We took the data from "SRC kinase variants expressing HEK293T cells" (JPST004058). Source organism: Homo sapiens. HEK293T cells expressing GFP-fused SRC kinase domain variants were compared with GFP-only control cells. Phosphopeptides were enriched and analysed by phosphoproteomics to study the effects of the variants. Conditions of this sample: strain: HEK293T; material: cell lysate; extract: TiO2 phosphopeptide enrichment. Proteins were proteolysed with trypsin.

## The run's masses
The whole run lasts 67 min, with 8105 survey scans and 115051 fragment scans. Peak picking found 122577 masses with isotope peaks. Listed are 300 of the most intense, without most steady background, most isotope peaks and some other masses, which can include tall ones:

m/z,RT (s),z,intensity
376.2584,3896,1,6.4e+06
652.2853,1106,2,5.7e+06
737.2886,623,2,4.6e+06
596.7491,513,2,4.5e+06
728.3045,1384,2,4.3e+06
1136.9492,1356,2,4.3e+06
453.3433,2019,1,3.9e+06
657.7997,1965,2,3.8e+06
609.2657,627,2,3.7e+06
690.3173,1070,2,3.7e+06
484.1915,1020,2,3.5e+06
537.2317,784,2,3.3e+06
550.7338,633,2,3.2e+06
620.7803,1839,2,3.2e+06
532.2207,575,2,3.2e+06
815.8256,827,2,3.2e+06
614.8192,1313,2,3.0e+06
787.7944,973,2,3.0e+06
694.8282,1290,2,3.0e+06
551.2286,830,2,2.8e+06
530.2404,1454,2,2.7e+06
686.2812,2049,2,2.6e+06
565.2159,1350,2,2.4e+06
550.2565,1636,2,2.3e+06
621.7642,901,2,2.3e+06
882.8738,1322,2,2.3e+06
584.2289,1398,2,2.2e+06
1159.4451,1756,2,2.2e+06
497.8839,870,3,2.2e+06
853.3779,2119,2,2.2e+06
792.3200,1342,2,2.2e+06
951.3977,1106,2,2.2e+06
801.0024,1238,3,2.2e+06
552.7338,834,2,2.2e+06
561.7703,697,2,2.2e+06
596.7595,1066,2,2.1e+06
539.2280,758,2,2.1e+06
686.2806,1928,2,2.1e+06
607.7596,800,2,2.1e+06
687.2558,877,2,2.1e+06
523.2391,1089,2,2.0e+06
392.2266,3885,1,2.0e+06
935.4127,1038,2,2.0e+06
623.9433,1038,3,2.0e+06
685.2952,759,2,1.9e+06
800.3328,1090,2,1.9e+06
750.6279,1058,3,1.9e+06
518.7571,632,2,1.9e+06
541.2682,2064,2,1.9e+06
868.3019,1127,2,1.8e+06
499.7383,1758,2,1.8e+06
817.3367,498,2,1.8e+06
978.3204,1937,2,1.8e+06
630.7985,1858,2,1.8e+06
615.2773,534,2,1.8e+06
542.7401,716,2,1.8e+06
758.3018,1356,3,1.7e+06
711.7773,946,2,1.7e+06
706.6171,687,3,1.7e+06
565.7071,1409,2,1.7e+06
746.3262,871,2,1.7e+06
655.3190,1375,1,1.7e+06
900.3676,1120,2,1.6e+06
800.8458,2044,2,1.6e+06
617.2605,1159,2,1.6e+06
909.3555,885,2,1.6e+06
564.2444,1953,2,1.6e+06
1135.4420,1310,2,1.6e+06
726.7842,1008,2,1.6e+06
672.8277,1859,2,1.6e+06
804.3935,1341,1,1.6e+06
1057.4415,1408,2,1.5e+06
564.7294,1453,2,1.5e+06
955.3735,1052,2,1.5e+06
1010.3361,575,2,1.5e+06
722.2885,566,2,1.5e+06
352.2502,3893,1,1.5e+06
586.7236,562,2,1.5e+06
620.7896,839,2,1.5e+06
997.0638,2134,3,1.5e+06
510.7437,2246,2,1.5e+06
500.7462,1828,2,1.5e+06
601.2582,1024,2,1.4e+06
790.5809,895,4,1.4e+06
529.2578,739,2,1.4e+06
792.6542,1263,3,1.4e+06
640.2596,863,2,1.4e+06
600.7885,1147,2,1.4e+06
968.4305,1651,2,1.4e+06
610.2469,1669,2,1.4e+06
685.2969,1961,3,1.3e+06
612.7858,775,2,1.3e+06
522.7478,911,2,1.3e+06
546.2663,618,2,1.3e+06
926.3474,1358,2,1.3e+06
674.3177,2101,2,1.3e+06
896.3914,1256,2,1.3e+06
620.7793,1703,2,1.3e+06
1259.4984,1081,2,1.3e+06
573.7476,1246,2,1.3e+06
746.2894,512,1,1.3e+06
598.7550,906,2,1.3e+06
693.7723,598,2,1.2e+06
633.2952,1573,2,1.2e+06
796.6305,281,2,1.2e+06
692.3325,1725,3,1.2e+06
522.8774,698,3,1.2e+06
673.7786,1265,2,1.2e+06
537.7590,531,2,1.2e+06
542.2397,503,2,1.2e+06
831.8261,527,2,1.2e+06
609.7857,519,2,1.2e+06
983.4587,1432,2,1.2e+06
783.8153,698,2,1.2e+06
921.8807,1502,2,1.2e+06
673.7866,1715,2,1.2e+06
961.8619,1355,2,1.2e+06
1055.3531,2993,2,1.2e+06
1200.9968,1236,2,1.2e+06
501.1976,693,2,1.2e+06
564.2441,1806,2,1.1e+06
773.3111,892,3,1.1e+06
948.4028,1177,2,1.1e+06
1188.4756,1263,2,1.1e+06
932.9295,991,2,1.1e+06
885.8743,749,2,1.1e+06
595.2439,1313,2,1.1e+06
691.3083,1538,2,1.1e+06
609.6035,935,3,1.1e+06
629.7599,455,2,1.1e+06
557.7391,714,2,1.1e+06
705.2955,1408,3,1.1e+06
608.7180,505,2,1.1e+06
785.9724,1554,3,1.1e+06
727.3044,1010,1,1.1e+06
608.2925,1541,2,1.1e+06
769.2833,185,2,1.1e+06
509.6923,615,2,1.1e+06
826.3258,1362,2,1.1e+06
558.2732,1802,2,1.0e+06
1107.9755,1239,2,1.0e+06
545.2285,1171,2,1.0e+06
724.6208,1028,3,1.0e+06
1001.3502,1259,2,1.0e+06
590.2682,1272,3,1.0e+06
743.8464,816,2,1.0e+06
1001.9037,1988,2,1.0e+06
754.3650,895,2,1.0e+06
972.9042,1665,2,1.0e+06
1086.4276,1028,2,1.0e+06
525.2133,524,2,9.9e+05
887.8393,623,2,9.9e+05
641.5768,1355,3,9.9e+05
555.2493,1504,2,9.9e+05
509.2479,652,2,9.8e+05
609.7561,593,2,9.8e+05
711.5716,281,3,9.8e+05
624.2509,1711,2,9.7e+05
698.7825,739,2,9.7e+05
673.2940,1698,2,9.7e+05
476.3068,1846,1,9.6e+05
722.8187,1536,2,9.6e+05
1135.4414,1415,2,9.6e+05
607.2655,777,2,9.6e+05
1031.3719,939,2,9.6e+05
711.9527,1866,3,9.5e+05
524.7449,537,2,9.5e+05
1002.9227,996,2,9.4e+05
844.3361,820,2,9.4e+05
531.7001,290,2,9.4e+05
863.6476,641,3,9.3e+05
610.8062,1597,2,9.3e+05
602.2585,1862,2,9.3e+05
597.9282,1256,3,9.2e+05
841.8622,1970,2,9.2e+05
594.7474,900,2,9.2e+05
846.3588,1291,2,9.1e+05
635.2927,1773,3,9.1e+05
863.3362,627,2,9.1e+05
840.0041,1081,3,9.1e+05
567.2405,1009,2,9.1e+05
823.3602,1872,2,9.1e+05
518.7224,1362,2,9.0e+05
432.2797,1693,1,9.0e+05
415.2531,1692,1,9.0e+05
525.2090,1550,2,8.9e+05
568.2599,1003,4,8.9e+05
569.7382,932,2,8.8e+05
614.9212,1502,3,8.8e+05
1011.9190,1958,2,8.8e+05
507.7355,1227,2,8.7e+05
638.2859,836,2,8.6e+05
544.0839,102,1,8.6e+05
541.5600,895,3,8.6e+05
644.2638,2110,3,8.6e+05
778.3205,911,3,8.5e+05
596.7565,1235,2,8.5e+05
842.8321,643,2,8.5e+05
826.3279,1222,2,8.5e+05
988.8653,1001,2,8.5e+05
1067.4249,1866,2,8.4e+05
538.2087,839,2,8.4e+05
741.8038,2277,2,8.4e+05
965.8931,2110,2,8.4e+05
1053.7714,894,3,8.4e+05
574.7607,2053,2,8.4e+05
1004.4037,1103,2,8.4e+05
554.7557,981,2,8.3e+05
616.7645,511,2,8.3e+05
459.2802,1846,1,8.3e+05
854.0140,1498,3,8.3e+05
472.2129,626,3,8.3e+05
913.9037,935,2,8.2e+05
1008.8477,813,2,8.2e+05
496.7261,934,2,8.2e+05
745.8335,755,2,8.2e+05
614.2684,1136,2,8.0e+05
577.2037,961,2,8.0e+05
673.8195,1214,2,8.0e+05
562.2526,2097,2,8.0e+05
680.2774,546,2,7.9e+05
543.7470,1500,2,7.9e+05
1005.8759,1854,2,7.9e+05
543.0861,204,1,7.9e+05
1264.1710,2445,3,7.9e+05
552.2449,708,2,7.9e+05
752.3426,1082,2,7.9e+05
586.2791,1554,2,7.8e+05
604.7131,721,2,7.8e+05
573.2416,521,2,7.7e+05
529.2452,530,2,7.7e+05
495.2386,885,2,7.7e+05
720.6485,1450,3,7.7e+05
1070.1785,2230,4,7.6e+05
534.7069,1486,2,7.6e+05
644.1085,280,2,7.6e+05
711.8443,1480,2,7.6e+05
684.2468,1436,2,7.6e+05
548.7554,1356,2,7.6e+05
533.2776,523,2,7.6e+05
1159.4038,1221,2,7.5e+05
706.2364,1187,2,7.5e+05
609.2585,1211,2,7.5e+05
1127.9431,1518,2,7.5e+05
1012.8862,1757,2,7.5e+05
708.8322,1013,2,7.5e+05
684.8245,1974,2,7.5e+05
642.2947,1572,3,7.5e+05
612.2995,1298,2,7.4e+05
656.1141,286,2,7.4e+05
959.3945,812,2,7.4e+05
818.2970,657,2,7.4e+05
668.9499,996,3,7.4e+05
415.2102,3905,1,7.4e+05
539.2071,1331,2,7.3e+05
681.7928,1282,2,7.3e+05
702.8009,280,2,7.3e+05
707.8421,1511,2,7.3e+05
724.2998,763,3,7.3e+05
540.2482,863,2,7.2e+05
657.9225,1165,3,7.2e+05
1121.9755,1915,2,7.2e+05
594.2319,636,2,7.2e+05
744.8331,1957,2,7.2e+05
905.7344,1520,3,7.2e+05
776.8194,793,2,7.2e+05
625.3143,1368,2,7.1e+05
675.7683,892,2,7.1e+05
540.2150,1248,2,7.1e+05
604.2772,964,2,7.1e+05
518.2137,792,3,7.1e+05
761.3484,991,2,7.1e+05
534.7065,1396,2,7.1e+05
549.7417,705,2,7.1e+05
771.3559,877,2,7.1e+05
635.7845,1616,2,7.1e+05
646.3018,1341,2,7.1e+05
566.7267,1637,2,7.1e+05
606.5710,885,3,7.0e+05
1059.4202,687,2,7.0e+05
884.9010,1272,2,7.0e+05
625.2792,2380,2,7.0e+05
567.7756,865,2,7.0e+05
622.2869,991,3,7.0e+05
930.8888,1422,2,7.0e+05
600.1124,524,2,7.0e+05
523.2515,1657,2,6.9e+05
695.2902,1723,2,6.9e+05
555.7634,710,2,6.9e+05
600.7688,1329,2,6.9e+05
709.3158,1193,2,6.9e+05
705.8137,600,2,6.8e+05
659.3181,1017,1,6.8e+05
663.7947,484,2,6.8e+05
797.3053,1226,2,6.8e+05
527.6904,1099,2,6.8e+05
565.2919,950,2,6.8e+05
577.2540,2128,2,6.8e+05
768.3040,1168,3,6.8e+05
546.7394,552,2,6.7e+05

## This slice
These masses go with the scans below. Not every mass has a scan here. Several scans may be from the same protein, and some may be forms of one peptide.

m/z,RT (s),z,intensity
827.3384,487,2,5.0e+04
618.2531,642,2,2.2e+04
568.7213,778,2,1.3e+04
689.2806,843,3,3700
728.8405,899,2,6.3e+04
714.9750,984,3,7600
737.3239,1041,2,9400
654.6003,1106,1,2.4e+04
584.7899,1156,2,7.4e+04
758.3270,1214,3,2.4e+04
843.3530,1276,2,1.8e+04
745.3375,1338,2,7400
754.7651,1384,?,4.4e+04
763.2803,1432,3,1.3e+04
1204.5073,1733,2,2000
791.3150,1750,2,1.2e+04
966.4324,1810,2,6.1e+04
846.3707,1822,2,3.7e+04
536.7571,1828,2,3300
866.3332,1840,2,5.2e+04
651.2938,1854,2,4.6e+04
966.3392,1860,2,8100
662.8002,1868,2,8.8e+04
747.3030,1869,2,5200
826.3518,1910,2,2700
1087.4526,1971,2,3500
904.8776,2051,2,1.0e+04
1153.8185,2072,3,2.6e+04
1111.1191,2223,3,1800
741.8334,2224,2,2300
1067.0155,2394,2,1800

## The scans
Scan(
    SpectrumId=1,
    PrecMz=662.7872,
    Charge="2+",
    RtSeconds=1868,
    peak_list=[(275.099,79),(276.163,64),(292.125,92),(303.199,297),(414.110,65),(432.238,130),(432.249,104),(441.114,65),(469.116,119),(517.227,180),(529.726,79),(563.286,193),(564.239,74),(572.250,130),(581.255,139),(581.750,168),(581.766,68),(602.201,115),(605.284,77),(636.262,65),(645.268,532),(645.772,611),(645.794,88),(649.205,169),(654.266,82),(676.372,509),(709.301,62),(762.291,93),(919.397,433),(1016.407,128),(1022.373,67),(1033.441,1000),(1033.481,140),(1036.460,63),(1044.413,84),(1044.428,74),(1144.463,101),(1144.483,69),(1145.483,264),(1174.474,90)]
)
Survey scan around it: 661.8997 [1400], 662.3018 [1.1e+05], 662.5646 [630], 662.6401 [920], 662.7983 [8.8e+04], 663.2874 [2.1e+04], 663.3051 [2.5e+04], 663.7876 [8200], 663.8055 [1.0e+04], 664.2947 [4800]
Fragment ions: b2-NH3 (275.099) | b2 (292.125) | y3 (303.199) | y4 (432.249) | y8++ (517.227) | y5 (563.286) | y9-H2O++ (572.250) | y9++ (581.255) | b4 (649.205) | precursor-NH3++ (654.266) | y6 (676.372) | b5 (762.291) | y7 (919.397) | y8-NH3 (1016.407) | b7 (1022.373) | y8 (1033.441) | y9-NH3 (1144.483)
Call: YQNY[Phospho]IMEGVK - confident
Protein: E3 ubiquitin-protein ligase RNF114 (RNF114, Q9Y508)

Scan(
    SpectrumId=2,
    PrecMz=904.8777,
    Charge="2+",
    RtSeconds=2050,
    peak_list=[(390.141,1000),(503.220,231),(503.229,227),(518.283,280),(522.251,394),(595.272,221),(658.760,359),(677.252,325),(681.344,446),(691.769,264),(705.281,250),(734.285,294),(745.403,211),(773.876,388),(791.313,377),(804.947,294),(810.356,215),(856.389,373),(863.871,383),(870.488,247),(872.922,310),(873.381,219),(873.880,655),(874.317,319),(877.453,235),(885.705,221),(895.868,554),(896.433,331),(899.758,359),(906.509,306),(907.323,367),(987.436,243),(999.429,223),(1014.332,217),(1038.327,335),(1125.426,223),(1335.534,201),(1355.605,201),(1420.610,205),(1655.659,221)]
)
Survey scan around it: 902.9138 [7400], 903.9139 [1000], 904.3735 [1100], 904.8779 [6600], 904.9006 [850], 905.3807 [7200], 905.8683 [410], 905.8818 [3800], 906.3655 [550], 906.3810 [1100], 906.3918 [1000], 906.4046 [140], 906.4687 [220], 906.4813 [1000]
Fragment ions: y2 (390.141) | y3 (503.229) | y5 (705.281) | y11++ (734.285) | b7 (810.356) | precursor-H2O++ (895.868) | b12-CH4SO (1355.605)
Call: DLISHDEM[Oxidation]FSDIY[Phospho]K - probable
Protein: Translationally-controlled tumor protein (TPT1, P13693)

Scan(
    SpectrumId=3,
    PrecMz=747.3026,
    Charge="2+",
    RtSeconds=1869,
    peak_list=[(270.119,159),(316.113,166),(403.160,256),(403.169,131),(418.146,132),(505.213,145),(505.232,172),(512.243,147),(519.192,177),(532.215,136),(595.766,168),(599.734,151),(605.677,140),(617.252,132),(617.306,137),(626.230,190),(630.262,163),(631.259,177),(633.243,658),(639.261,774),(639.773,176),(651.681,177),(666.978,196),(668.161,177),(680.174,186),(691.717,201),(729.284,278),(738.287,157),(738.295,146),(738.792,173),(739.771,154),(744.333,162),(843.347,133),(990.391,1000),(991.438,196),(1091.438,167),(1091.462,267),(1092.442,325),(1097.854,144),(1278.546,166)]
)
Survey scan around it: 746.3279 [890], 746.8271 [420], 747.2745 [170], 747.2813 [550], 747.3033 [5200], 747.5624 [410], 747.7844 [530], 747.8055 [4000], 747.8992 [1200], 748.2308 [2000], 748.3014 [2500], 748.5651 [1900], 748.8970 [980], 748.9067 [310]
Fragment ions: b3 (403.160) | y2 (418.146) | y3 (519.192) | y9-H2O++ (630.262) | y4 (633.243) | y9++ (639.261) | precursor-H2O++ (738.295) | precursor-NH3++ (738.792) | b7-H2O (843.347) | y7 (990.391) | y8 (1091.438)
Call: SEWTDELNTY[Phospho]R - confident
Protein: Serine/threonine-protein kinase ATR (ATR, Q13535)

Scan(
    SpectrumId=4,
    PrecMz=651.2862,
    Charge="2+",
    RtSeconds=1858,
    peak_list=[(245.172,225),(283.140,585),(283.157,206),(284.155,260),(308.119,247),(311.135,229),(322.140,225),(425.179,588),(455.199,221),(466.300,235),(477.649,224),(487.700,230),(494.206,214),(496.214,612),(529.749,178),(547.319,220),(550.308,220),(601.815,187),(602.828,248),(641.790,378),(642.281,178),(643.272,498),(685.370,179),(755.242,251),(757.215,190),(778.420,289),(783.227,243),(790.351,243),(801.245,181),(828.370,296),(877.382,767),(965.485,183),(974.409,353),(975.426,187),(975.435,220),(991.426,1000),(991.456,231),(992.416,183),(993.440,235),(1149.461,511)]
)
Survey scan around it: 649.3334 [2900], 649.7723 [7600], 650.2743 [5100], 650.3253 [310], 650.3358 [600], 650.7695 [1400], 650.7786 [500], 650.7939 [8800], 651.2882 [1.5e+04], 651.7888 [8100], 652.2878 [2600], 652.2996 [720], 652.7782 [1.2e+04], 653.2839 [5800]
Fragment ions: a2 (283.140) | b2 (311.135) | b3 (425.179) | y8-NH3++ (487.700) | b4-H2O (494.206) | y8++ (496.214) | y5 (547.319) | precursor-H2O++ (642.281) | b5 (755.242) | y6 (790.351) | y7 (877.382) | y8-NH3 (974.409) | y8 (991.426)
Call: YFNSY[Phospho]TLTGR - probable
Protein: ATP synthase F(0) complex subunit k, mitochondrial (ATP5MK, Q96IX5)

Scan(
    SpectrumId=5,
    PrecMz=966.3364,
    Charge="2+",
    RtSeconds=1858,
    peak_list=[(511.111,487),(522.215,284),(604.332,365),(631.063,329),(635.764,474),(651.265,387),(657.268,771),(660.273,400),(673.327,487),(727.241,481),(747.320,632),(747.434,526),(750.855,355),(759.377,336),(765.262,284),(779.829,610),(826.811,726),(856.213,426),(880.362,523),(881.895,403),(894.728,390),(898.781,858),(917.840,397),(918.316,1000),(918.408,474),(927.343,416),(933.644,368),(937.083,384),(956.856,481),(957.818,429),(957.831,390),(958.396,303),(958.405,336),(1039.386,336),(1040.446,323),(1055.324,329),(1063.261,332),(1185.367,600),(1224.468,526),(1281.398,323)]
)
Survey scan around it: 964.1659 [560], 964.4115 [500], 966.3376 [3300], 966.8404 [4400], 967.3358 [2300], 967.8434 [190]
Fragment ions: b4 (522.215) | b5 (651.265) | y4 (660.273) | y5 (747.320) | precursor-NH3++ (957.818) | b8 (1185.367) | y8 (1281.398)
Call: KDDYEY[Phospho]C[Carbamidomethyl]MSEY[Phospho]LR - likely; else KDDYEYC[Carbamidomethyl]MS[Phospho]EY[Phospho]LR - unlikely; else KDDYEY[Phospho]C[Carbamidomethyl]MS[Phospho]EYLR - unlikely
The site of the modification is ambiguous.
Protein: Geranylgeranyl transferase type-2 subunit beta (RABGGTB, P53611)

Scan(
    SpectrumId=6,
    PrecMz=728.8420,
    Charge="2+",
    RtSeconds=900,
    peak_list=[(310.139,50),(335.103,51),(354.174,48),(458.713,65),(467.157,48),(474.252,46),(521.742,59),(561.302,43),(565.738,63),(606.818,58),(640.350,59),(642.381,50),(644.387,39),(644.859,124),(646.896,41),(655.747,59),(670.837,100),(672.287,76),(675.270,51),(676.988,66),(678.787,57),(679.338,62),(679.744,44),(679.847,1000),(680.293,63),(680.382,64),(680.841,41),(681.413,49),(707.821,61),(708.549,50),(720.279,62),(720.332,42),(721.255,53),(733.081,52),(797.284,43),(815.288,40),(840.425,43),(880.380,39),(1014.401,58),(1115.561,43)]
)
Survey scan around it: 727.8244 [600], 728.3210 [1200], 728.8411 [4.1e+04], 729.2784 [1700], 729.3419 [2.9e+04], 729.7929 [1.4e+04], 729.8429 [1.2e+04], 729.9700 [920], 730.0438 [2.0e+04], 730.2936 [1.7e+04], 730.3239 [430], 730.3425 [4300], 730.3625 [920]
Fragment ions: y6 (642.381) | precursor-H3PO4++ (679.847) | precursor-NH3++ (720.332) | b7-H2O (797.284) | b7 (815.288) | y11-H3PO4 (1115.561)
Call: RSSTS[Phospho]SEPTPTVK - unlikely; else RSS[Phospho]TSSEPTPTVK - unlikely; else RSST[Phospho]SSEPTPTVK - unlikely; else RS[Phospho]STSSEPTPTVK - unlikely
The site of the modification is ambiguous.
Protein: Cytospin-A (SPECC1L, Q69YQ0), if the peptide is right

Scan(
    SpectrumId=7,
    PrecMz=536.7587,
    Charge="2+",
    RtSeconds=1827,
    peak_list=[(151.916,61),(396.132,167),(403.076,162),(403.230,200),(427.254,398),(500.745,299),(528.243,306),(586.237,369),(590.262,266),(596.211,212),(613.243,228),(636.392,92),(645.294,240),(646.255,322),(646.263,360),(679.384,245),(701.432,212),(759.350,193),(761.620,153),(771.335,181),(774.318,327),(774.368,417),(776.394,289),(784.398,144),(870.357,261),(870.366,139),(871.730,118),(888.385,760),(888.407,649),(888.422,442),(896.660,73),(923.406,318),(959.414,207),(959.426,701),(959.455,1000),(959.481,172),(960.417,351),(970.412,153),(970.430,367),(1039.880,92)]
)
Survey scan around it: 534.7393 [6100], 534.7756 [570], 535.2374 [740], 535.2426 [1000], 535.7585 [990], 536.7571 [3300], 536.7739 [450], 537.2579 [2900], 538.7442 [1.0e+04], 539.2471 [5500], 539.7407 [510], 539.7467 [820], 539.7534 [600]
Fragment ions: y3 (403.230) | b4 (427.254) | precursor-NH3++ (528.243) | y4 (646.263) | y5 (759.350) | y6-H2O (870.366) | y6 (888.385) | y7 (959.426)
Call: LAELY[Phospho]VER - confident
Protein: Serine/threonine-protein kinase ATR (ATR, Q13535)

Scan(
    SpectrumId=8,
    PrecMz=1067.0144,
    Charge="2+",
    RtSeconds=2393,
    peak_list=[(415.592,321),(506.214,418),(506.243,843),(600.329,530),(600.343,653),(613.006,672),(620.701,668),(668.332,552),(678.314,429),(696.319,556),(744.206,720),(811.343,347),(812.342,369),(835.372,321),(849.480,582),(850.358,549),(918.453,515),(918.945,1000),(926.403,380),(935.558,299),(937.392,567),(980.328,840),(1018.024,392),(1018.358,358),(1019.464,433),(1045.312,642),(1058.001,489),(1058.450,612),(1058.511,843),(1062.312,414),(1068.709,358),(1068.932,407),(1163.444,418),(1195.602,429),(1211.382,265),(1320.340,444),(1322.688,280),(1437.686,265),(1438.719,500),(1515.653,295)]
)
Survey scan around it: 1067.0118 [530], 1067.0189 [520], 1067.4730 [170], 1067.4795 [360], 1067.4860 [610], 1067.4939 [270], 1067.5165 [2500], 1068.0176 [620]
Fragment ions: y5 (600.329) | b7-H2O (678.314) | b7 (696.319) | b8 (811.343) | b9-H2O (850.358) | y16++ (918.453) | precursor-H3PO4++ (1018.024) | precursor-H2O++ (1058.001) | precursor-NH3++ (1058.511) | y11 (1322.688) | y12 (1437.686) | b14-H2O (1515.653)
Call: EPAPETADGPY[Phospho]LVIVEQPK - possible
Protein: Nuclear factor NF-kappa-B p100 subunit (NFKB2, Q00653), if the peptide is right

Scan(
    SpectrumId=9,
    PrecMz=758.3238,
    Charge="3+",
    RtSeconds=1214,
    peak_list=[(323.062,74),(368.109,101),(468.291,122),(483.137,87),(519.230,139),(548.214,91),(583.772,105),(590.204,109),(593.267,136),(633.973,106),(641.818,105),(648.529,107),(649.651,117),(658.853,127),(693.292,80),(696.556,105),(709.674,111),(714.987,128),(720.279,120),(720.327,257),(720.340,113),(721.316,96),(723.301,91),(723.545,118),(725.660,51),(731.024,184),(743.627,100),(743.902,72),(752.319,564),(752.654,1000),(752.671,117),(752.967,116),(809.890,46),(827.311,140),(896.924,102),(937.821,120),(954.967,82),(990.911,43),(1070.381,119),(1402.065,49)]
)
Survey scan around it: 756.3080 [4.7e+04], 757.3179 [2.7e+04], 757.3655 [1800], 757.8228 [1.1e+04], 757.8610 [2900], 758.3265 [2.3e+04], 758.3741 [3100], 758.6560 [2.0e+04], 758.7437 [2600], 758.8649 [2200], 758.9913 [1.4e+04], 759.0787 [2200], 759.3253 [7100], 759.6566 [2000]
Fragment ions: no ion series assigned
Call: no peptide assigned

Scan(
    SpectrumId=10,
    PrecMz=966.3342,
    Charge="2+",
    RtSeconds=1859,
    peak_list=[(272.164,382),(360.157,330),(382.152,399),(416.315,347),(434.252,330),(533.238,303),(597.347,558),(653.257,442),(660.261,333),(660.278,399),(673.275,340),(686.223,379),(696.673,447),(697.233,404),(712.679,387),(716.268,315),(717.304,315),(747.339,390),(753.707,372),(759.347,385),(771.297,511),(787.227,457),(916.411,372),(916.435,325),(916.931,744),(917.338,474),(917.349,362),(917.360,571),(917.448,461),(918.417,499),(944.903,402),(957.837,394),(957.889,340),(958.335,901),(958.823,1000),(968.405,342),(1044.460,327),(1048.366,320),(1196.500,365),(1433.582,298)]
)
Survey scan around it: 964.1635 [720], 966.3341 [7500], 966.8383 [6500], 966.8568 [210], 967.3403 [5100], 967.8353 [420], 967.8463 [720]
Fragment ions: precursor-H3PO4++ (917.349) | precursor-NH3++ (957.837)
Call: KDDY[Phospho]EY[Phospho]C[Carbamidomethyl]MSEYLR - unlikely; else KDDYEY[Phospho]C[Carbamidomethyl]MS[Phospho]EYLR - unlikely; else KDDYEY[Phospho]C[Carbamidomethyl]MSEY[Phospho]LR - unlikely; else KDDYEYC[Carbamidomethyl]MS[Phospho]EY[Phospho]LR - unlikely
The site of the modification is ambiguous.
Protein: Geranylgeranyl transferase type-2 subunit beta (RABGGTB, P53611), if the peptide is right

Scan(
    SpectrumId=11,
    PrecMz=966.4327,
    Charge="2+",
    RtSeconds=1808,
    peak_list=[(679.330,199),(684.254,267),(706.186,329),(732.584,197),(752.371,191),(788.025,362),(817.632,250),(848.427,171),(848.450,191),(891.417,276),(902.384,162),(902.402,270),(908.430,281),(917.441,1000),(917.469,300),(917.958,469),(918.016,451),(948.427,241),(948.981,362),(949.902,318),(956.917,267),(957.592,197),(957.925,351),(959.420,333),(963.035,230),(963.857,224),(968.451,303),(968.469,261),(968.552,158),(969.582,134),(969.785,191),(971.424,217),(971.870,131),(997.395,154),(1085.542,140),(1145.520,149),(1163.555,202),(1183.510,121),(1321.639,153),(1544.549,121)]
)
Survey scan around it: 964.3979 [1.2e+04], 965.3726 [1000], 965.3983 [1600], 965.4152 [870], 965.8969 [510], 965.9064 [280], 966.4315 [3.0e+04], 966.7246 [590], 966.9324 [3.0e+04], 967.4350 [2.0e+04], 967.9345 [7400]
Fragment ions: y7 (848.427) | y17++ (902.384) | precursor-H3PO4++ (917.441) | precursor-NH3++ (957.925) | b10 (997.395) | y10 (1163.555) | b12 (1183.510) | y12 (1321.639)
Call: KGS[Phospho]SGNASEVSVAC[Carbamidomethyl]LTER - possible; else KGSS[Phospho]GNASEVSVAC[Carbamidomethyl]LTER - possible; else KGSSGNAS[Phospho]EVSVAC[Carbamidomethyl]LTER - unlikely
The site of the modification is ambiguous.
Protein: Cytospin-A (SPECC1L, Q69YQ0)

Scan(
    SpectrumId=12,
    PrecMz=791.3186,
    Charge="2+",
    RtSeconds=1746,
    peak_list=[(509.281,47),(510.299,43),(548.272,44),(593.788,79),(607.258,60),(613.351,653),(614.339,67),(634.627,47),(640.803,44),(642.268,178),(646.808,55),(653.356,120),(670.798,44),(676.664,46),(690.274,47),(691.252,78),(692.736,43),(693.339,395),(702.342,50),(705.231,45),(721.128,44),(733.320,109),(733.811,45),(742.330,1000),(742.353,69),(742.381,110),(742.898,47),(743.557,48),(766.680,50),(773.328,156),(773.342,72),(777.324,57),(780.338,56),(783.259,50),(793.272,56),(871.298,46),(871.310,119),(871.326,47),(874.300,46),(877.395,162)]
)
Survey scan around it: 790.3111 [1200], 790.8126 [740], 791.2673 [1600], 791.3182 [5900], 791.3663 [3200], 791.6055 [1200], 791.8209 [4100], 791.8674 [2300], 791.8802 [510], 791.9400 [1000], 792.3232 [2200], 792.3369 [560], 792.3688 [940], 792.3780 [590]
Fragment ions: b5-H3PO4 (607.258) | y10-H3PO4++ (642.268) | y10++ (691.252) | b5 (705.231) | precursor-H3PO4++ (742.330) | y6 (780.338) | b7-H3PO4 (871.310) | y7 (877.395)
Call: SLS[Phospho]RT[Phospho]PS[Phospho]PPPFR - possible
Protein: Arginine/serine-rich coiled-coil protein 2 (RSRC2, Q7L4I2), if the peptide is right

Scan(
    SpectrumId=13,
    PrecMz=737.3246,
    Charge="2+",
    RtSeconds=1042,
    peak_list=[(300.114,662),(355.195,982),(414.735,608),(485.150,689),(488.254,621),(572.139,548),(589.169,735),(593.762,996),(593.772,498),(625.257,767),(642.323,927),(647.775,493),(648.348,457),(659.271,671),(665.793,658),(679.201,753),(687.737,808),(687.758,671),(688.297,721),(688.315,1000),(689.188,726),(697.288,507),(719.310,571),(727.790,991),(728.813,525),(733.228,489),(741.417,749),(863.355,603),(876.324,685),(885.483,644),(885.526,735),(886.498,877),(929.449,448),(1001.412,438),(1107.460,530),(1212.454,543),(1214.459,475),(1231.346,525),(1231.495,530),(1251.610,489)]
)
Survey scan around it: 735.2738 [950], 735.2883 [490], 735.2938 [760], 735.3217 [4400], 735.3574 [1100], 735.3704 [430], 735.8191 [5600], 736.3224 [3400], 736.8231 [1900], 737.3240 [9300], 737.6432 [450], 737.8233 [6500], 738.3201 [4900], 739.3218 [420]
Fragment ions: y9++ (414.735) | b6 (589.169) | precursor-NH3++ (728.813) | b8 (733.228) | y10 (885.483)
Call: GSSGGY[Phospho]GSGGAALQPK - possible
Protein: WAS/WASL-interacting protein family member 2 (WIPF2, Q8TF74), if the peptide is right

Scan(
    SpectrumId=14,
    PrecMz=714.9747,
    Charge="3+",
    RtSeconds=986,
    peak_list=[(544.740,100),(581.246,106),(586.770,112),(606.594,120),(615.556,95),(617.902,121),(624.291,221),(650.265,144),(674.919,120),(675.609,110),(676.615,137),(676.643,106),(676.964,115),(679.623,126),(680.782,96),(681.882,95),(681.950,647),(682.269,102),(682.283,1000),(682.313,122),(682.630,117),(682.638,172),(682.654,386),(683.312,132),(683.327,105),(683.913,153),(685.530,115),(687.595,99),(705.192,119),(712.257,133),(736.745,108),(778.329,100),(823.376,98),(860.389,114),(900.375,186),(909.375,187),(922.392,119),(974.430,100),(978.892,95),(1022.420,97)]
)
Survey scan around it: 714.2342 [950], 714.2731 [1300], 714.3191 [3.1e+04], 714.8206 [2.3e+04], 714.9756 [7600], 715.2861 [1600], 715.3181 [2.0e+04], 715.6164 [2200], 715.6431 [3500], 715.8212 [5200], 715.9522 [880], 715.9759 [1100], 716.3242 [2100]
Fragment ions: b12-H2O++ (586.770) | b13++ (624.291) | y20+++ (681.950) | y20+++ M+1 (682.283) | precursor-H3PO4+++ (682.313) | y6 (712.257) | y18-H3PO4++ (860.389) | y18-H2O++ (900.375) | y18++ (909.375) | y20++ (1022.420)
Call: VPEPPSSHSQGSGPSSGS[Phospho]PER - possible; else VPEPPSSHSQGSGPSS[Phospho]GSPER - unlikely
The site of the modification is ambiguous.
Protein: Centrobin (CNTROB, Q8N137), if the peptide is right

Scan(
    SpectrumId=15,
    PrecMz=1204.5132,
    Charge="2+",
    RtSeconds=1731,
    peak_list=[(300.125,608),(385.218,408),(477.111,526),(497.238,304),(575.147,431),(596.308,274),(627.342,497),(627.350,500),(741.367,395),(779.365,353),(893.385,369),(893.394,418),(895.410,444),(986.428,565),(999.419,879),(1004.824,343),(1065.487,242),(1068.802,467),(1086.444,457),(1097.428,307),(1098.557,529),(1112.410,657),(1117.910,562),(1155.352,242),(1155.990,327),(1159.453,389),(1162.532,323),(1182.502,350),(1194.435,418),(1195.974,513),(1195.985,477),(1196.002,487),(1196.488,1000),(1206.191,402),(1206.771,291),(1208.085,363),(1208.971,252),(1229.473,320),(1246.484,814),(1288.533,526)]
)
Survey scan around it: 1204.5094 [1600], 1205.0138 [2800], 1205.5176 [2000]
Fragment ions: b5-NH3 (497.238) | b6 (627.350) | y6 (779.365) | y7 (893.394) | b8 (999.419) | y9 (1065.487) | b9 (1086.444) | y18++ (1097.428) | y10 (1162.532) | precursor-NH3++ (1196.002) | b10-NH3 (1229.473) | b10 (1246.484)
Call: TIQGNIEY[Phospho]SC[Carbamidomethyl]PATNEC[Carbamidomethyl]EITK - probable
Protein: Estrogen-related receptor gamma (ESRRG, P62508) (or a close relative)

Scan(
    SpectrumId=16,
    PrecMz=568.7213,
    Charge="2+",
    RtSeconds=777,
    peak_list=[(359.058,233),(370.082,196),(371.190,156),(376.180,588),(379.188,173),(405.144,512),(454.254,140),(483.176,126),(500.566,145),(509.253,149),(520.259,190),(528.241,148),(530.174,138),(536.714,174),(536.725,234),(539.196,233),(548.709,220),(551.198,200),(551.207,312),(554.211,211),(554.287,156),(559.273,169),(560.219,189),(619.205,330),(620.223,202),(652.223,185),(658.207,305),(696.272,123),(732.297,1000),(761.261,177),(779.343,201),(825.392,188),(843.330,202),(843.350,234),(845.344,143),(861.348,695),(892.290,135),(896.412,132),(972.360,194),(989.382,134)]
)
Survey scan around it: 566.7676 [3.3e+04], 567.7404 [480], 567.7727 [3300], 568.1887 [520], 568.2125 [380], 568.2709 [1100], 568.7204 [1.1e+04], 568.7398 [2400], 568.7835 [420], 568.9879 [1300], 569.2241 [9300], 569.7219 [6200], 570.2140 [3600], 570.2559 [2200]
Fragment ions: internal QEL (371.190) | y4 (376.180) | b3 (405.144) | precursor-CH4SO++ (536.725) | y5 (619.205) | y6 (732.297) | b5 (761.261) | y7-H2O (843.330) | y7 (861.348) | y8-NH3 (972.360) | y8 (989.382)
Call: M[Oxidation]QELY[Phospho]GDGK - confident
Protein: 17S U2 SnRNP complex component HTATSF1 (HTATSF1, O43719)

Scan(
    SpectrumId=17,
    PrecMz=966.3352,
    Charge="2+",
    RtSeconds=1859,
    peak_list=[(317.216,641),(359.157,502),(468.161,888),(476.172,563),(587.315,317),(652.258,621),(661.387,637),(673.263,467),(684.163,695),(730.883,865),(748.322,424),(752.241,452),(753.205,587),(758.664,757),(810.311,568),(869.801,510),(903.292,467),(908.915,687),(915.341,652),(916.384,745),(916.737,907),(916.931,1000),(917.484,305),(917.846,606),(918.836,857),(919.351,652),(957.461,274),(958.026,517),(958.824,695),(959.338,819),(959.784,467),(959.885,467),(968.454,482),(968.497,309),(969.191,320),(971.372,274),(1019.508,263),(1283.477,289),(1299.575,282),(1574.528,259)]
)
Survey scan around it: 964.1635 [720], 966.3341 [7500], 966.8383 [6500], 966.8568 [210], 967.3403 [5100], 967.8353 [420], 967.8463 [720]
Fragment ions: b3 (359.157)
Call: KDDYEY[Phospho]C[Carbamidomethyl]MS[Phospho]EYLR - unlikely; else KDDY[Phospho]EY[Phospho]C[Carbamidomethyl]MSEYLR - unlikely; else KDDYEY[Phospho]C[Carbamidomethyl]MSEY[Phospho]LR - unlikely; else KDDY[Phospho]EYC[Carbamidomethyl]MS[Phospho]EYLR - unlikely
The site of the modification is ambiguous.
Protein: Geranylgeranyl transferase type-2 subunit beta (RABGGTB, P53611), if the peptide is right

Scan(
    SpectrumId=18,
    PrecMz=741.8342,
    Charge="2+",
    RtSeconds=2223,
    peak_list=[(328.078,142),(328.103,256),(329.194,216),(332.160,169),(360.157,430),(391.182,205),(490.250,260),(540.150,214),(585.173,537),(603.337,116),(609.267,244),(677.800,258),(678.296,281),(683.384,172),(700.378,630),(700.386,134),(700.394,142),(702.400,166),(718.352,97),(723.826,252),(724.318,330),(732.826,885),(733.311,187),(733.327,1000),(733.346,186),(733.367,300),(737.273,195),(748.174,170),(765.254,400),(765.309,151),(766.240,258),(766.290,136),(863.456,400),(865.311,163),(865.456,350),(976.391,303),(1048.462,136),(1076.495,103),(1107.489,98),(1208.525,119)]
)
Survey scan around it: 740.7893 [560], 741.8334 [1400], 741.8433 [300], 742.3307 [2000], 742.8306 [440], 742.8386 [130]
Fragment ions: b3-NH3 (360.157) | y3 (391.182) | y4 (490.250) | y5 (603.337) | y10++ (677.800) | y10++ M+1 (678.296) | y6 (700.386) | precursor-H2O++ (732.826) | precursor-NH3++ (733.311) | precursor-H2O++ M+1 (733.327) | b5-NH3 (766.240) | y7 (863.456) | b7-NH3 (976.391)
Call: QFTY[Phospho]YPLVEDK - probable; else QFT[Phospho]YYPLVEDK - unlikely
The site of the modification is ambiguous.
Protein: Nuclear factor NF-kappa-B p100 subunit (NFKB2, Q00653)

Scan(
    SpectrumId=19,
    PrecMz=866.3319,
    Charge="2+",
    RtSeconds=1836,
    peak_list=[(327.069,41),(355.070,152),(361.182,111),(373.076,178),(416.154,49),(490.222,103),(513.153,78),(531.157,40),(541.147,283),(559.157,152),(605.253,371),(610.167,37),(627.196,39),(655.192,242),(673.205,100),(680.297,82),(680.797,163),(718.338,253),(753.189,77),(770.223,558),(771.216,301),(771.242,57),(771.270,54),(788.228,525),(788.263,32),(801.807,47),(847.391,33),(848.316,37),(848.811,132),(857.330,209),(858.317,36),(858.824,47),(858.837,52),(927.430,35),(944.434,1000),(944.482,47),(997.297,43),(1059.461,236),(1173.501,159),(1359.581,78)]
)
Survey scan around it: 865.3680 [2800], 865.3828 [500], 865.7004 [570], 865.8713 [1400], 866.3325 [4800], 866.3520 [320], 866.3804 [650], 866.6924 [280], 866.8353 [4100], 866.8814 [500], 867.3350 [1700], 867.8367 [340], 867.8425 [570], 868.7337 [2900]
Fragment ions: b2-H2O (355.070) | y3 (361.182) | b2 (373.076) | internal WND (416.154) | y4 (490.222) | a3 (531.157) | b3-H2O (541.147) | b3 (559.157) | y5 (605.253) | b4-H2O (655.192) | b4 (673.205) | y11++ (680.297) | y6 (718.338) | b5-H2O (770.223) | b5 (788.228) | y12++ (801.807) | y7 (847.391) | precursor-H2O++ (857.330) | y8 (944.434) | b7-NH3 (997.297) | y9 (1059.461) | y10 (1173.501) | y11 (1359.581)
Call: EY[Phospho]WNDPELDEGER - confident
Protein: Protein KRI1 homolog (KRI1, Q8N9T8)

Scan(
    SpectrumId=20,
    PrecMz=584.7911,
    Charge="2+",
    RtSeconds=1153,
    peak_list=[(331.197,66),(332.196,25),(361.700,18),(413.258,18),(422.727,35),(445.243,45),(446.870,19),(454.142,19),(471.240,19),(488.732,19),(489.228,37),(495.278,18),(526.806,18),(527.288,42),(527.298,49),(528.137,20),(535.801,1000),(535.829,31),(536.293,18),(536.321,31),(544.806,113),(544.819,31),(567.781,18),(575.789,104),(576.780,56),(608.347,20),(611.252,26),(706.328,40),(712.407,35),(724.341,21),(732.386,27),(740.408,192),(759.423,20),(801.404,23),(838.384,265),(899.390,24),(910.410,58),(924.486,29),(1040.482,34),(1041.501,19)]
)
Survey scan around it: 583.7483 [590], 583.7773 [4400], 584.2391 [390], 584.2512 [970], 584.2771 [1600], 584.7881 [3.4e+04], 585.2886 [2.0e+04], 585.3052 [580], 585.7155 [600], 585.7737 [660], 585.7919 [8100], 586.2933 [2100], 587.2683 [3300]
Fragment ions: y3 (331.197) | y4 (445.243) | precursor-H3PO4++ (535.801) | precursor-H2O++ (575.789) | b5 (611.252) | b6-H2O (706.328) | b6 (724.341) | y7 (732.386) | b7-H3PO4 (740.408) | y8-H3PO4 (801.404) | b7 (838.384) | y8 (899.390) | b9-H3PO4 (924.486)
Call: RLS[Phospho]SSLNPSK - probable; else RLSS[Phospho]SLNPSK - unlikely
The site of the modification is ambiguous.
Protein: Serine/threonine-protein kinase ATR (ATR, Q13535)

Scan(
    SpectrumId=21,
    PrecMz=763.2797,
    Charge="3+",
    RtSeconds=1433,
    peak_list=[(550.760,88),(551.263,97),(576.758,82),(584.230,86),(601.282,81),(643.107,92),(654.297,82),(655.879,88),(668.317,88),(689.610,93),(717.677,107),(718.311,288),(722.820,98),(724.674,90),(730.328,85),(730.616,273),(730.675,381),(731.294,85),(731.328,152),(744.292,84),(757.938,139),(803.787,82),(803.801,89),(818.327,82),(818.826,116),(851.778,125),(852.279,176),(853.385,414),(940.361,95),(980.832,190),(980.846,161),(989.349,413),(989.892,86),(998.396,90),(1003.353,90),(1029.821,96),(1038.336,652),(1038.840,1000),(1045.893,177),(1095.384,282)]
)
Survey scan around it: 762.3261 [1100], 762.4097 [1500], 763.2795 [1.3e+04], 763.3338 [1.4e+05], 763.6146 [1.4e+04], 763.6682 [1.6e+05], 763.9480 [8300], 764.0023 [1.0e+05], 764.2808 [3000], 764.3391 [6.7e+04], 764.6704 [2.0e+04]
Fragment ions: precursor-H3PO4+++ (730.616) | y13++ (851.778) | y13++ M+1 (852.279) | y15++ (980.832) | y16-H3PO4++ (989.349) | y16-NH3++ (1029.821) | y16++ (1038.336) | y16++ M+1 (1038.840) | y17-H3PO4++ (1045.893)
Call: VLDEEGS[Phospho]EREFDEDS[Phospho]DEK - possible
Protein: 17S U2 SnRNP complex component HTATSF1 (HTATSF1, O43719), if the peptide is right

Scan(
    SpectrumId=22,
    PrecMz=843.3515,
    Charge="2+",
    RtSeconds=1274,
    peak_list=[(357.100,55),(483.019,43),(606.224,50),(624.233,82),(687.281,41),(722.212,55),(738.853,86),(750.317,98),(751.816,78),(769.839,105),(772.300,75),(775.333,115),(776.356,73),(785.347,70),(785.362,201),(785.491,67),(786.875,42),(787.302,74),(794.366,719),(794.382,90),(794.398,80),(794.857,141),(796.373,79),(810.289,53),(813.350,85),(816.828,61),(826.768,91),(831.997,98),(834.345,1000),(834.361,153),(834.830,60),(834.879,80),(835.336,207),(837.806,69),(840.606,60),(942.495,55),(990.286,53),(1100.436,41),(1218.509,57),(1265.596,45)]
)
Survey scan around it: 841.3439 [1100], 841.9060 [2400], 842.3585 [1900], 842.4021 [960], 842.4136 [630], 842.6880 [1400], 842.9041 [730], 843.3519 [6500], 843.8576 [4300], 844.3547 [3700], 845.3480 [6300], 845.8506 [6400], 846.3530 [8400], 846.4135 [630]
Fragment ions: b7-H3PO4 (624.233) | b7 (722.212) | y12++ (750.317) | precursor-H3PO4++ (794.366) | precursor-H2O++ (834.345) | precursor-NH3++ (834.830) | y9 (1218.509)
Call: EGHGSSS[Phospho]FDRELER - unlikely; else EGHGSS[Phospho]SFDRELER - unlikely; else EGHGS[Phospho]SSFDRELER - unlikely
The site of the modification is ambiguous.
Protein: Pre-mRNA-splicing factor 38B (PRPF38B, Q5VTL8), if the peptide is right

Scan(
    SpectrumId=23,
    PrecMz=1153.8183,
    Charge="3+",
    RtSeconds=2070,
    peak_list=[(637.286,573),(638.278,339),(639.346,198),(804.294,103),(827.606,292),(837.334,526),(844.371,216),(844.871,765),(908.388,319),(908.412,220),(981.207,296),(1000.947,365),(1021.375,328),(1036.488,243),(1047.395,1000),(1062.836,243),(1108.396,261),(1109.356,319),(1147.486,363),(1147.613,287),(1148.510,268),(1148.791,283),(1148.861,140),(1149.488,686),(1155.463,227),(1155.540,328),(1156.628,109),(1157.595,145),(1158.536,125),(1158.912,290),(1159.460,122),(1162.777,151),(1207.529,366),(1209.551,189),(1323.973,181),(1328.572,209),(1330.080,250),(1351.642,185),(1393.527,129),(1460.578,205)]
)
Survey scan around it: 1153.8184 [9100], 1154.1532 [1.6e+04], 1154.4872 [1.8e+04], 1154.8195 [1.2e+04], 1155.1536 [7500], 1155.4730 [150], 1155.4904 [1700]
Fragment ions: y9++ (637.286) | b8 (804.294) | y13++ (844.371) | y14++ (908.388) | y16++ (1000.947) | b11 (1047.395) | y19-H2O++ (1149.488) | y19++ (1158.536) | y8-NH3 (1159.460) | y23++ (1328.572)
Call: DGDTQTDAGGEPDSLGQQPTDTPY[Phospho]EWDLDKK - possible
Protein: 17S U2 SnRNP complex component HTATSF1 (HTATSF1, O43719), if the peptide is right

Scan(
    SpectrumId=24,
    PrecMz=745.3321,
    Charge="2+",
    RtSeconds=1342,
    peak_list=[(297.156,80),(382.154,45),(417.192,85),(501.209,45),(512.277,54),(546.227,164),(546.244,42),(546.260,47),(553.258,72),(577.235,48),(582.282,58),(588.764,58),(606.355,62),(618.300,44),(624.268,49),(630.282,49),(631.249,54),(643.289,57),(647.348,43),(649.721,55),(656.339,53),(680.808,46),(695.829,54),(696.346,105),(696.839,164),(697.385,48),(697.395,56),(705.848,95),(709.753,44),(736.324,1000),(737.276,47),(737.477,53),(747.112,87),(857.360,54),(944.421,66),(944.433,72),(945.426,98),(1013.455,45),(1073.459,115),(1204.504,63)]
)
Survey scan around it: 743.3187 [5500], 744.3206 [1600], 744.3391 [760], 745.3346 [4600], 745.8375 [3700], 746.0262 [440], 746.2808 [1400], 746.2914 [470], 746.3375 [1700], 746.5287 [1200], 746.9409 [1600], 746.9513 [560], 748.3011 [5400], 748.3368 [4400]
Fragment ions: b3 (417.192) | b4 (546.227) | b5 (643.289) | y10++ (680.808) | precursor-H3PO4++ (696.346) | precursor-H2O++ (736.324) | y7 (944.421) | y8 (1073.459) | y9 (1204.504)
Call: ERMEPTY[Phospho]QLSR - probable; else ERMEPTYQLS[Phospho]R - unlikely; else ERMEPT[Phospho]YQLSR - unlikely
The site of the modification is ambiguous.
Protein: Syntaxin-binding protein 2 (STXBP2, Q15833)

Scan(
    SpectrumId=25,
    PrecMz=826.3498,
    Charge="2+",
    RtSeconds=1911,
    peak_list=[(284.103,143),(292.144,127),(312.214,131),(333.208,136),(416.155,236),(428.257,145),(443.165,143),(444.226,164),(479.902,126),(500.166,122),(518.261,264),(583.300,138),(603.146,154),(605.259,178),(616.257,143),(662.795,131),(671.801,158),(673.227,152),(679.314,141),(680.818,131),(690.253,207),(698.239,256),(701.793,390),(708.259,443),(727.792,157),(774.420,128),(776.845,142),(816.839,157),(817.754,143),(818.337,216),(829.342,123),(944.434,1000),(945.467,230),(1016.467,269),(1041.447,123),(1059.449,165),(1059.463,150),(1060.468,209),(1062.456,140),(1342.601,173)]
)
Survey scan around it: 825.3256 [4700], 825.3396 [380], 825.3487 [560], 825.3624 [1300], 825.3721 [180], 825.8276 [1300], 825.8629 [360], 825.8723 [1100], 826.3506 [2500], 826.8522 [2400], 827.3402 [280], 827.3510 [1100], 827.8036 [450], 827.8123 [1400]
Compared with scan 19, the neutral mass is about 79.96 Da lighter. Recurring here: that scan's y5, y8 and y9. Moved by the same mass: that scan's b5 to 708.259.
Fragment ions: internal WND (416.155) | y5 (605.259) | b5-H2O (690.253) | b5 (708.259) | y8 (944.434) | y9-H2O (1041.447) | y9 (1059.463)
Call: EYWNDPELDEGER - probable
Protein: Protein KRI1 homolog (KRI1, Q8N9T8)

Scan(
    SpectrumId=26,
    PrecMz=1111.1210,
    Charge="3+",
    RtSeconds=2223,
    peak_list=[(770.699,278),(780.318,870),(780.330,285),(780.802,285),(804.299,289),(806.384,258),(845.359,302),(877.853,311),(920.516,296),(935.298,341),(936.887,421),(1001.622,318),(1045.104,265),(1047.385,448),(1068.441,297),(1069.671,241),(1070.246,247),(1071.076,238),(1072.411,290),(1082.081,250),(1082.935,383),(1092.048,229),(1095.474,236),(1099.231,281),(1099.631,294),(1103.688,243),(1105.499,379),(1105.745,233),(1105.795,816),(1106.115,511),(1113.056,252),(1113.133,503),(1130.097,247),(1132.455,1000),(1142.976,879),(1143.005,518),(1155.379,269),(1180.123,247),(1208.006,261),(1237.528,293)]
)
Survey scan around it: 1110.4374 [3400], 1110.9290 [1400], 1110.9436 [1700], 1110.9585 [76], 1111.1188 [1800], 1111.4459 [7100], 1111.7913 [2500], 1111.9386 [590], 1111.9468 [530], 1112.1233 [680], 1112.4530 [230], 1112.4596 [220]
Fragment ions: y12++ (780.318) | b8 (804.299) | y15++ (936.887) | b11 (1047.385) | y19++ (1142.976)
Call: DGDTQTDAGGEPDSLGQQPTDTPY[Phospho]EWDLDK - possible
Protein: 17S U2 SnRNP complex component HTATSF1 (HTATSF1, O43719), if the peptide is right

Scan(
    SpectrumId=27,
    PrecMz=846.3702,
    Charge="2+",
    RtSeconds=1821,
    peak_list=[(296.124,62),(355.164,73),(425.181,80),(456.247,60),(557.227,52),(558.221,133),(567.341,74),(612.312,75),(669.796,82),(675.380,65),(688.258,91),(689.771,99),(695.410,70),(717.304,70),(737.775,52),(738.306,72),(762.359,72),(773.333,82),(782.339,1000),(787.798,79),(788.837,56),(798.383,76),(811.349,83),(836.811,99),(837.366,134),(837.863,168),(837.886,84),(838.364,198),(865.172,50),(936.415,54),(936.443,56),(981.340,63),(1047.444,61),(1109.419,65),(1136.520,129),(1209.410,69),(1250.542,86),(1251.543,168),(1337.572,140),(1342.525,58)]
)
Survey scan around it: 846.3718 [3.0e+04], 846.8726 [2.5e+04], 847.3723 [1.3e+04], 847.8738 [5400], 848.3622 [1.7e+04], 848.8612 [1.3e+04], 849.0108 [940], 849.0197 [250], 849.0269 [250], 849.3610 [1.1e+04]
Fragment ions: b4 (355.164) | b6 (557.227) | y6-H2O (675.380) | b8-H2O (738.306) | y13-H2O++ (773.333) | y13++ (782.339) | precursor-H2O++ (837.366) | precursor-NH3++ (837.863) | precursor-NH3++ M+1 (838.364) | y7 (936.415) | b9-H2O (981.340) | y8-NH3 (1047.444) | y10 (1250.542) | y11 (1337.572)
Call: AGPESDAQY[Phospho]QFTGIK - probable
Protein: ATP synthase F(0) complex subunit k, mitochondrial (ATP5MK, Q96IX5)

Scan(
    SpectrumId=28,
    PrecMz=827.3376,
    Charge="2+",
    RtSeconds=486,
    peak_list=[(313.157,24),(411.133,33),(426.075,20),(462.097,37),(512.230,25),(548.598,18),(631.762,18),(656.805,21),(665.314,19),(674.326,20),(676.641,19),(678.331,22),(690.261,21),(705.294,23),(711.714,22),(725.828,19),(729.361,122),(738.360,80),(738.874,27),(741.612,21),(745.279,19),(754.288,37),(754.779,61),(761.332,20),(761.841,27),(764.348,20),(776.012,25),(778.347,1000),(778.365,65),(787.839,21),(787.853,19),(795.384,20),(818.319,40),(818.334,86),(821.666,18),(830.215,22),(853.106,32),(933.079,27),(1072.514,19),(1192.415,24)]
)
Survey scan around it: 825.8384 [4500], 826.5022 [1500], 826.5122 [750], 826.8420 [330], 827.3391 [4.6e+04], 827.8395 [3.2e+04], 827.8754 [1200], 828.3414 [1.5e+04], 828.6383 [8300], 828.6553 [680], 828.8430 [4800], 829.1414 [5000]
Fragment ions: b3-H3PO4 (313.157) | b3 (411.133) | y6 (678.331) | b13-H3PO4++ (705.294) | b13-H2O++ (745.279) | b13++ (754.288) | precursor-H3PO4++ (778.347) | precursor-H2O++ (818.334) | b10 (1192.415)
Call: S[Phospho]RSGS[Phospho]QGRTDSVEK - possible; else SRS[Phospho]GS[Phospho]QGRTDSVEK - unlikely; else S[Phospho]RS[Phospho]GSQGRTDSVEK - unlikely
The site of the modification is ambiguous.
Protein: Pre-mRNA-splicing factor 38B (PRPF38B, Q5VTL8), if the peptide is right

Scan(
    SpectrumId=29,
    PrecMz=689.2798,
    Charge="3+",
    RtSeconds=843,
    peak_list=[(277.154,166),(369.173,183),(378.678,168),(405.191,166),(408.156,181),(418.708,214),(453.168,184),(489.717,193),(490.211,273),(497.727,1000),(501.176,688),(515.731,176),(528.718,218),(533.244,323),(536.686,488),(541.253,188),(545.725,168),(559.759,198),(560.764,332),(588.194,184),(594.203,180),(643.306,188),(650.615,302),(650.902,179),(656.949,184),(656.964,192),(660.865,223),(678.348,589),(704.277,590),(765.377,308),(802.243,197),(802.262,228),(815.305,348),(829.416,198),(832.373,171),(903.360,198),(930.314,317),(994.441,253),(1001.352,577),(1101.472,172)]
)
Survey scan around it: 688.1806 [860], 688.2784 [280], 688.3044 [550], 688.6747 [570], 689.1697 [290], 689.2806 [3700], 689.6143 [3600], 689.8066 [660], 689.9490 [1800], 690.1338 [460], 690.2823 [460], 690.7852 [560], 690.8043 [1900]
Fragment ions: no ion series assigned
Call: none found

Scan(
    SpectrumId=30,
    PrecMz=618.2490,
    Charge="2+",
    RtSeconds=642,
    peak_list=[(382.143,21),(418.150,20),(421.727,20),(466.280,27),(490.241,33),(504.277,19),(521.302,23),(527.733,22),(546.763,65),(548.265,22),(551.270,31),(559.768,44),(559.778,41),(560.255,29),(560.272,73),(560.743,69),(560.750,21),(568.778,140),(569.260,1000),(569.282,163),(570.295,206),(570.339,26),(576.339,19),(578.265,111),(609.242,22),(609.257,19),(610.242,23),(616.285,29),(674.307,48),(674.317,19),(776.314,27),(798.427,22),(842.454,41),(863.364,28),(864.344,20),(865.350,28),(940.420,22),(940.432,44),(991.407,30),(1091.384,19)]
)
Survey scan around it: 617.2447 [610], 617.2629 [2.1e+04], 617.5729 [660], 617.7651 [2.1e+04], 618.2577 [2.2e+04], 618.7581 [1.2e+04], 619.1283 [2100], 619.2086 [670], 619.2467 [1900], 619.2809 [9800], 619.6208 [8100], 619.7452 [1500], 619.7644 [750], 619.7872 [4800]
Fragment ions: b4 (490.241) | precursor-H3PO4++ (569.260) | precursor-H2O++ (609.242) | b6-H3PO4 (616.285) | b7-H3PO4 (776.314) | b9-H3PO4 (991.407)
Call: RGFEGS[Phospho]C[Carbamidomethyl]SQK - likely; else RGFEGSC[Carbamidomethyl]S[Phospho]QK - unlikely
The site of the modification is ambiguous.
Protein: 17S U2 SnRNP complex component HTATSF1 (HTATSF1, O43719)

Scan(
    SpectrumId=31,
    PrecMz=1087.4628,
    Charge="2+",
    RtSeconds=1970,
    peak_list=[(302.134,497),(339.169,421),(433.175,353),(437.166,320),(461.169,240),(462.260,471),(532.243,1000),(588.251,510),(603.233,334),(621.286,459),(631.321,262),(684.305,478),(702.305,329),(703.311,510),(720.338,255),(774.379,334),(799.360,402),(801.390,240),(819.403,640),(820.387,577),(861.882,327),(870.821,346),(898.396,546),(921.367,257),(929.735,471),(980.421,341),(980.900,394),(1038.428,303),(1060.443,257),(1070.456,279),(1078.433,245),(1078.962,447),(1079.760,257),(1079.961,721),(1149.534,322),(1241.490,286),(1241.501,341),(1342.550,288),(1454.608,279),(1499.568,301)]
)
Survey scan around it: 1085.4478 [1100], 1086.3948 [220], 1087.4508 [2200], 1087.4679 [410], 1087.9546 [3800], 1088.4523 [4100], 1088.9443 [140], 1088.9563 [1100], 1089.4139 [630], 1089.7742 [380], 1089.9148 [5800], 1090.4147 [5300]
Fragment ions: b3 (302.134) | b4 (433.175) | y4 (462.260) | b5 (532.243) | b7-H2O (702.305) | b7 (720.338) | b8-H2O (801.390) | b8 (819.403) | y16++ (980.421) | precursor-H2O++ (1078.433) | precursor-NH3++ (1078.962) | y11 (1454.608)
Call: VDSMVSTVDY[Phospho]EDYQSVTR - possible; else VDSMVSTVDYEDY[Phospho]QSVTR - unlikely; else VDSMVSTVDYEDYQS[Phospho]VTR - unlikely
The site of the modification is ambiguous.
Protein: Serine/threonine-protein kinase ATR (ATR, Q13535)

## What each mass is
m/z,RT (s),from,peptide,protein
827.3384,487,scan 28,S[Phospho]RSGS[Phospho]QGRTDSVEK (only a guess),"PRPF38B, if the peptide is right"
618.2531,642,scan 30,RGFEGS[Phospho]C[Carbamidomethyl]SQK (site uncertain),HTATSF1
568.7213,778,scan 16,M[Oxidation]QELY[Phospho]GDGK,HTATSF1
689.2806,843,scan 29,unassigned,-
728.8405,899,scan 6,RSSTS[Phospho]SEPTPTVK (only a guess),"SPECC1L, if the peptide is right"
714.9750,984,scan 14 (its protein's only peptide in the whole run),VPEPPSSHSQGSGPSSGS[Phospho]PER (only a guess),"CNTROB, if the peptide is right (rests on one peptide)"
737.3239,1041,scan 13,GSSGGY[Phospho]GSGGAALQPK (uncertain),"WIPF2, if the peptide is right"
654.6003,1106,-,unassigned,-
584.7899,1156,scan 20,RLS[Phospho]SSLNPSK (site uncertain),ATR
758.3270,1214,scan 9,unassigned,-
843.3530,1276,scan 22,EGHGSSS[Phospho]FDRELER (only a guess),"PRPF38B, if the peptide is right"
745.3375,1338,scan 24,ERMEPTY[Phospho]QLSR (site uncertain),STXBP2
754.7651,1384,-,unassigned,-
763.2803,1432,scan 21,VLDEEGS[Phospho]EREFDEDS[Phospho]DEK (uncertain),"HTATSF1, if the peptide is right"
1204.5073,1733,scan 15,TIQGNIEY[Phospho]SC[Carbamidomethyl]PATNEC[Carbamidomethyl]EITK,ESRRG (or a close relative)
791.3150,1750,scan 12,SLS[Phospho]RT[Phospho]PS[Phospho]PPPFR (only a guess),"RSRC2, if the peptide is right"
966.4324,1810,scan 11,KGS[Phospho]SGNASEVSVAC[Carbamidomethyl]LTER (site uncertain),SPECC1L
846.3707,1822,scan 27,AGPESDAQY[Phospho]QFTGIK,ATP5MK
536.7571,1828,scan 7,LAELY[Phospho]VER,ATR
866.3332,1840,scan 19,EY[Phospho]WNDPELDEGER,KRI1
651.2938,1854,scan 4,YFNSY[Phospho]TLTGR,ATP5MK
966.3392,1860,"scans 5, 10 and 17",KDDYEY[Phospho]C[Carbamidomethyl]MSEY[Phospho]LR (site uncertain),RABGGTB
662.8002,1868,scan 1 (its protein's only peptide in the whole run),YQNY[Phospho]IMEGVK,RNF114 (rests on one peptide)
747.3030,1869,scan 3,SEWTDELNTY[Phospho]R,ATR
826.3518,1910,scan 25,EYWNDPELDEGER,KRI1
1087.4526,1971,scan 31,VDSMVSTVDY[Phospho]EDYQSVTR (site uncertain),ATR
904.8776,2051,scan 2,DLISHDEM[Oxidation]FSDIY[Phospho]K,TPT1
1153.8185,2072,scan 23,DGDTQTDAGGEPDSLGQQPTDTPY[Phospho]EWDLDKK (uncertain),"HTATSF1, if the peptide is right"
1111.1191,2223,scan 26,DGDTQTDAGGEPDSLGQQPTDTPY[Phospho]EWDLDK (uncertain),"HTATSF1, if the peptide is right"
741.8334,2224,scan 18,QFTY[Phospho]YPLVEDK (site uncertain),NFKB2
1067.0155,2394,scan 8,EPAPETADGPY[Phospho]LVIVEQPK (uncertain),"NFKB2, if the peptide is right"

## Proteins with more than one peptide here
- Scans 3, 7, 20 and 31: 4 peptides of Serine/threonine-protein kinase ATR (ATR, Q13535). These scans cover residues 433-442, 1614-1631, 1764-1774 and 1952-1959 of its 2644 residues.
- Scans 4 and 27: 2 peptides of ATP synthase F(0) complex subunit k, mitochondrial (ATP5MK, Q96IX5). These scans cover residues 2-16 and 18-27 of its 58 residues.
- Scans 16 and 30: 2 peptides of 17S U2 SnRNP complex component HTATSF1 (HTATSF1, O43719). These scans cover residues 18-26 and 474-483 of its 755 residues. Scans 21, 23 and 26 may belong here too.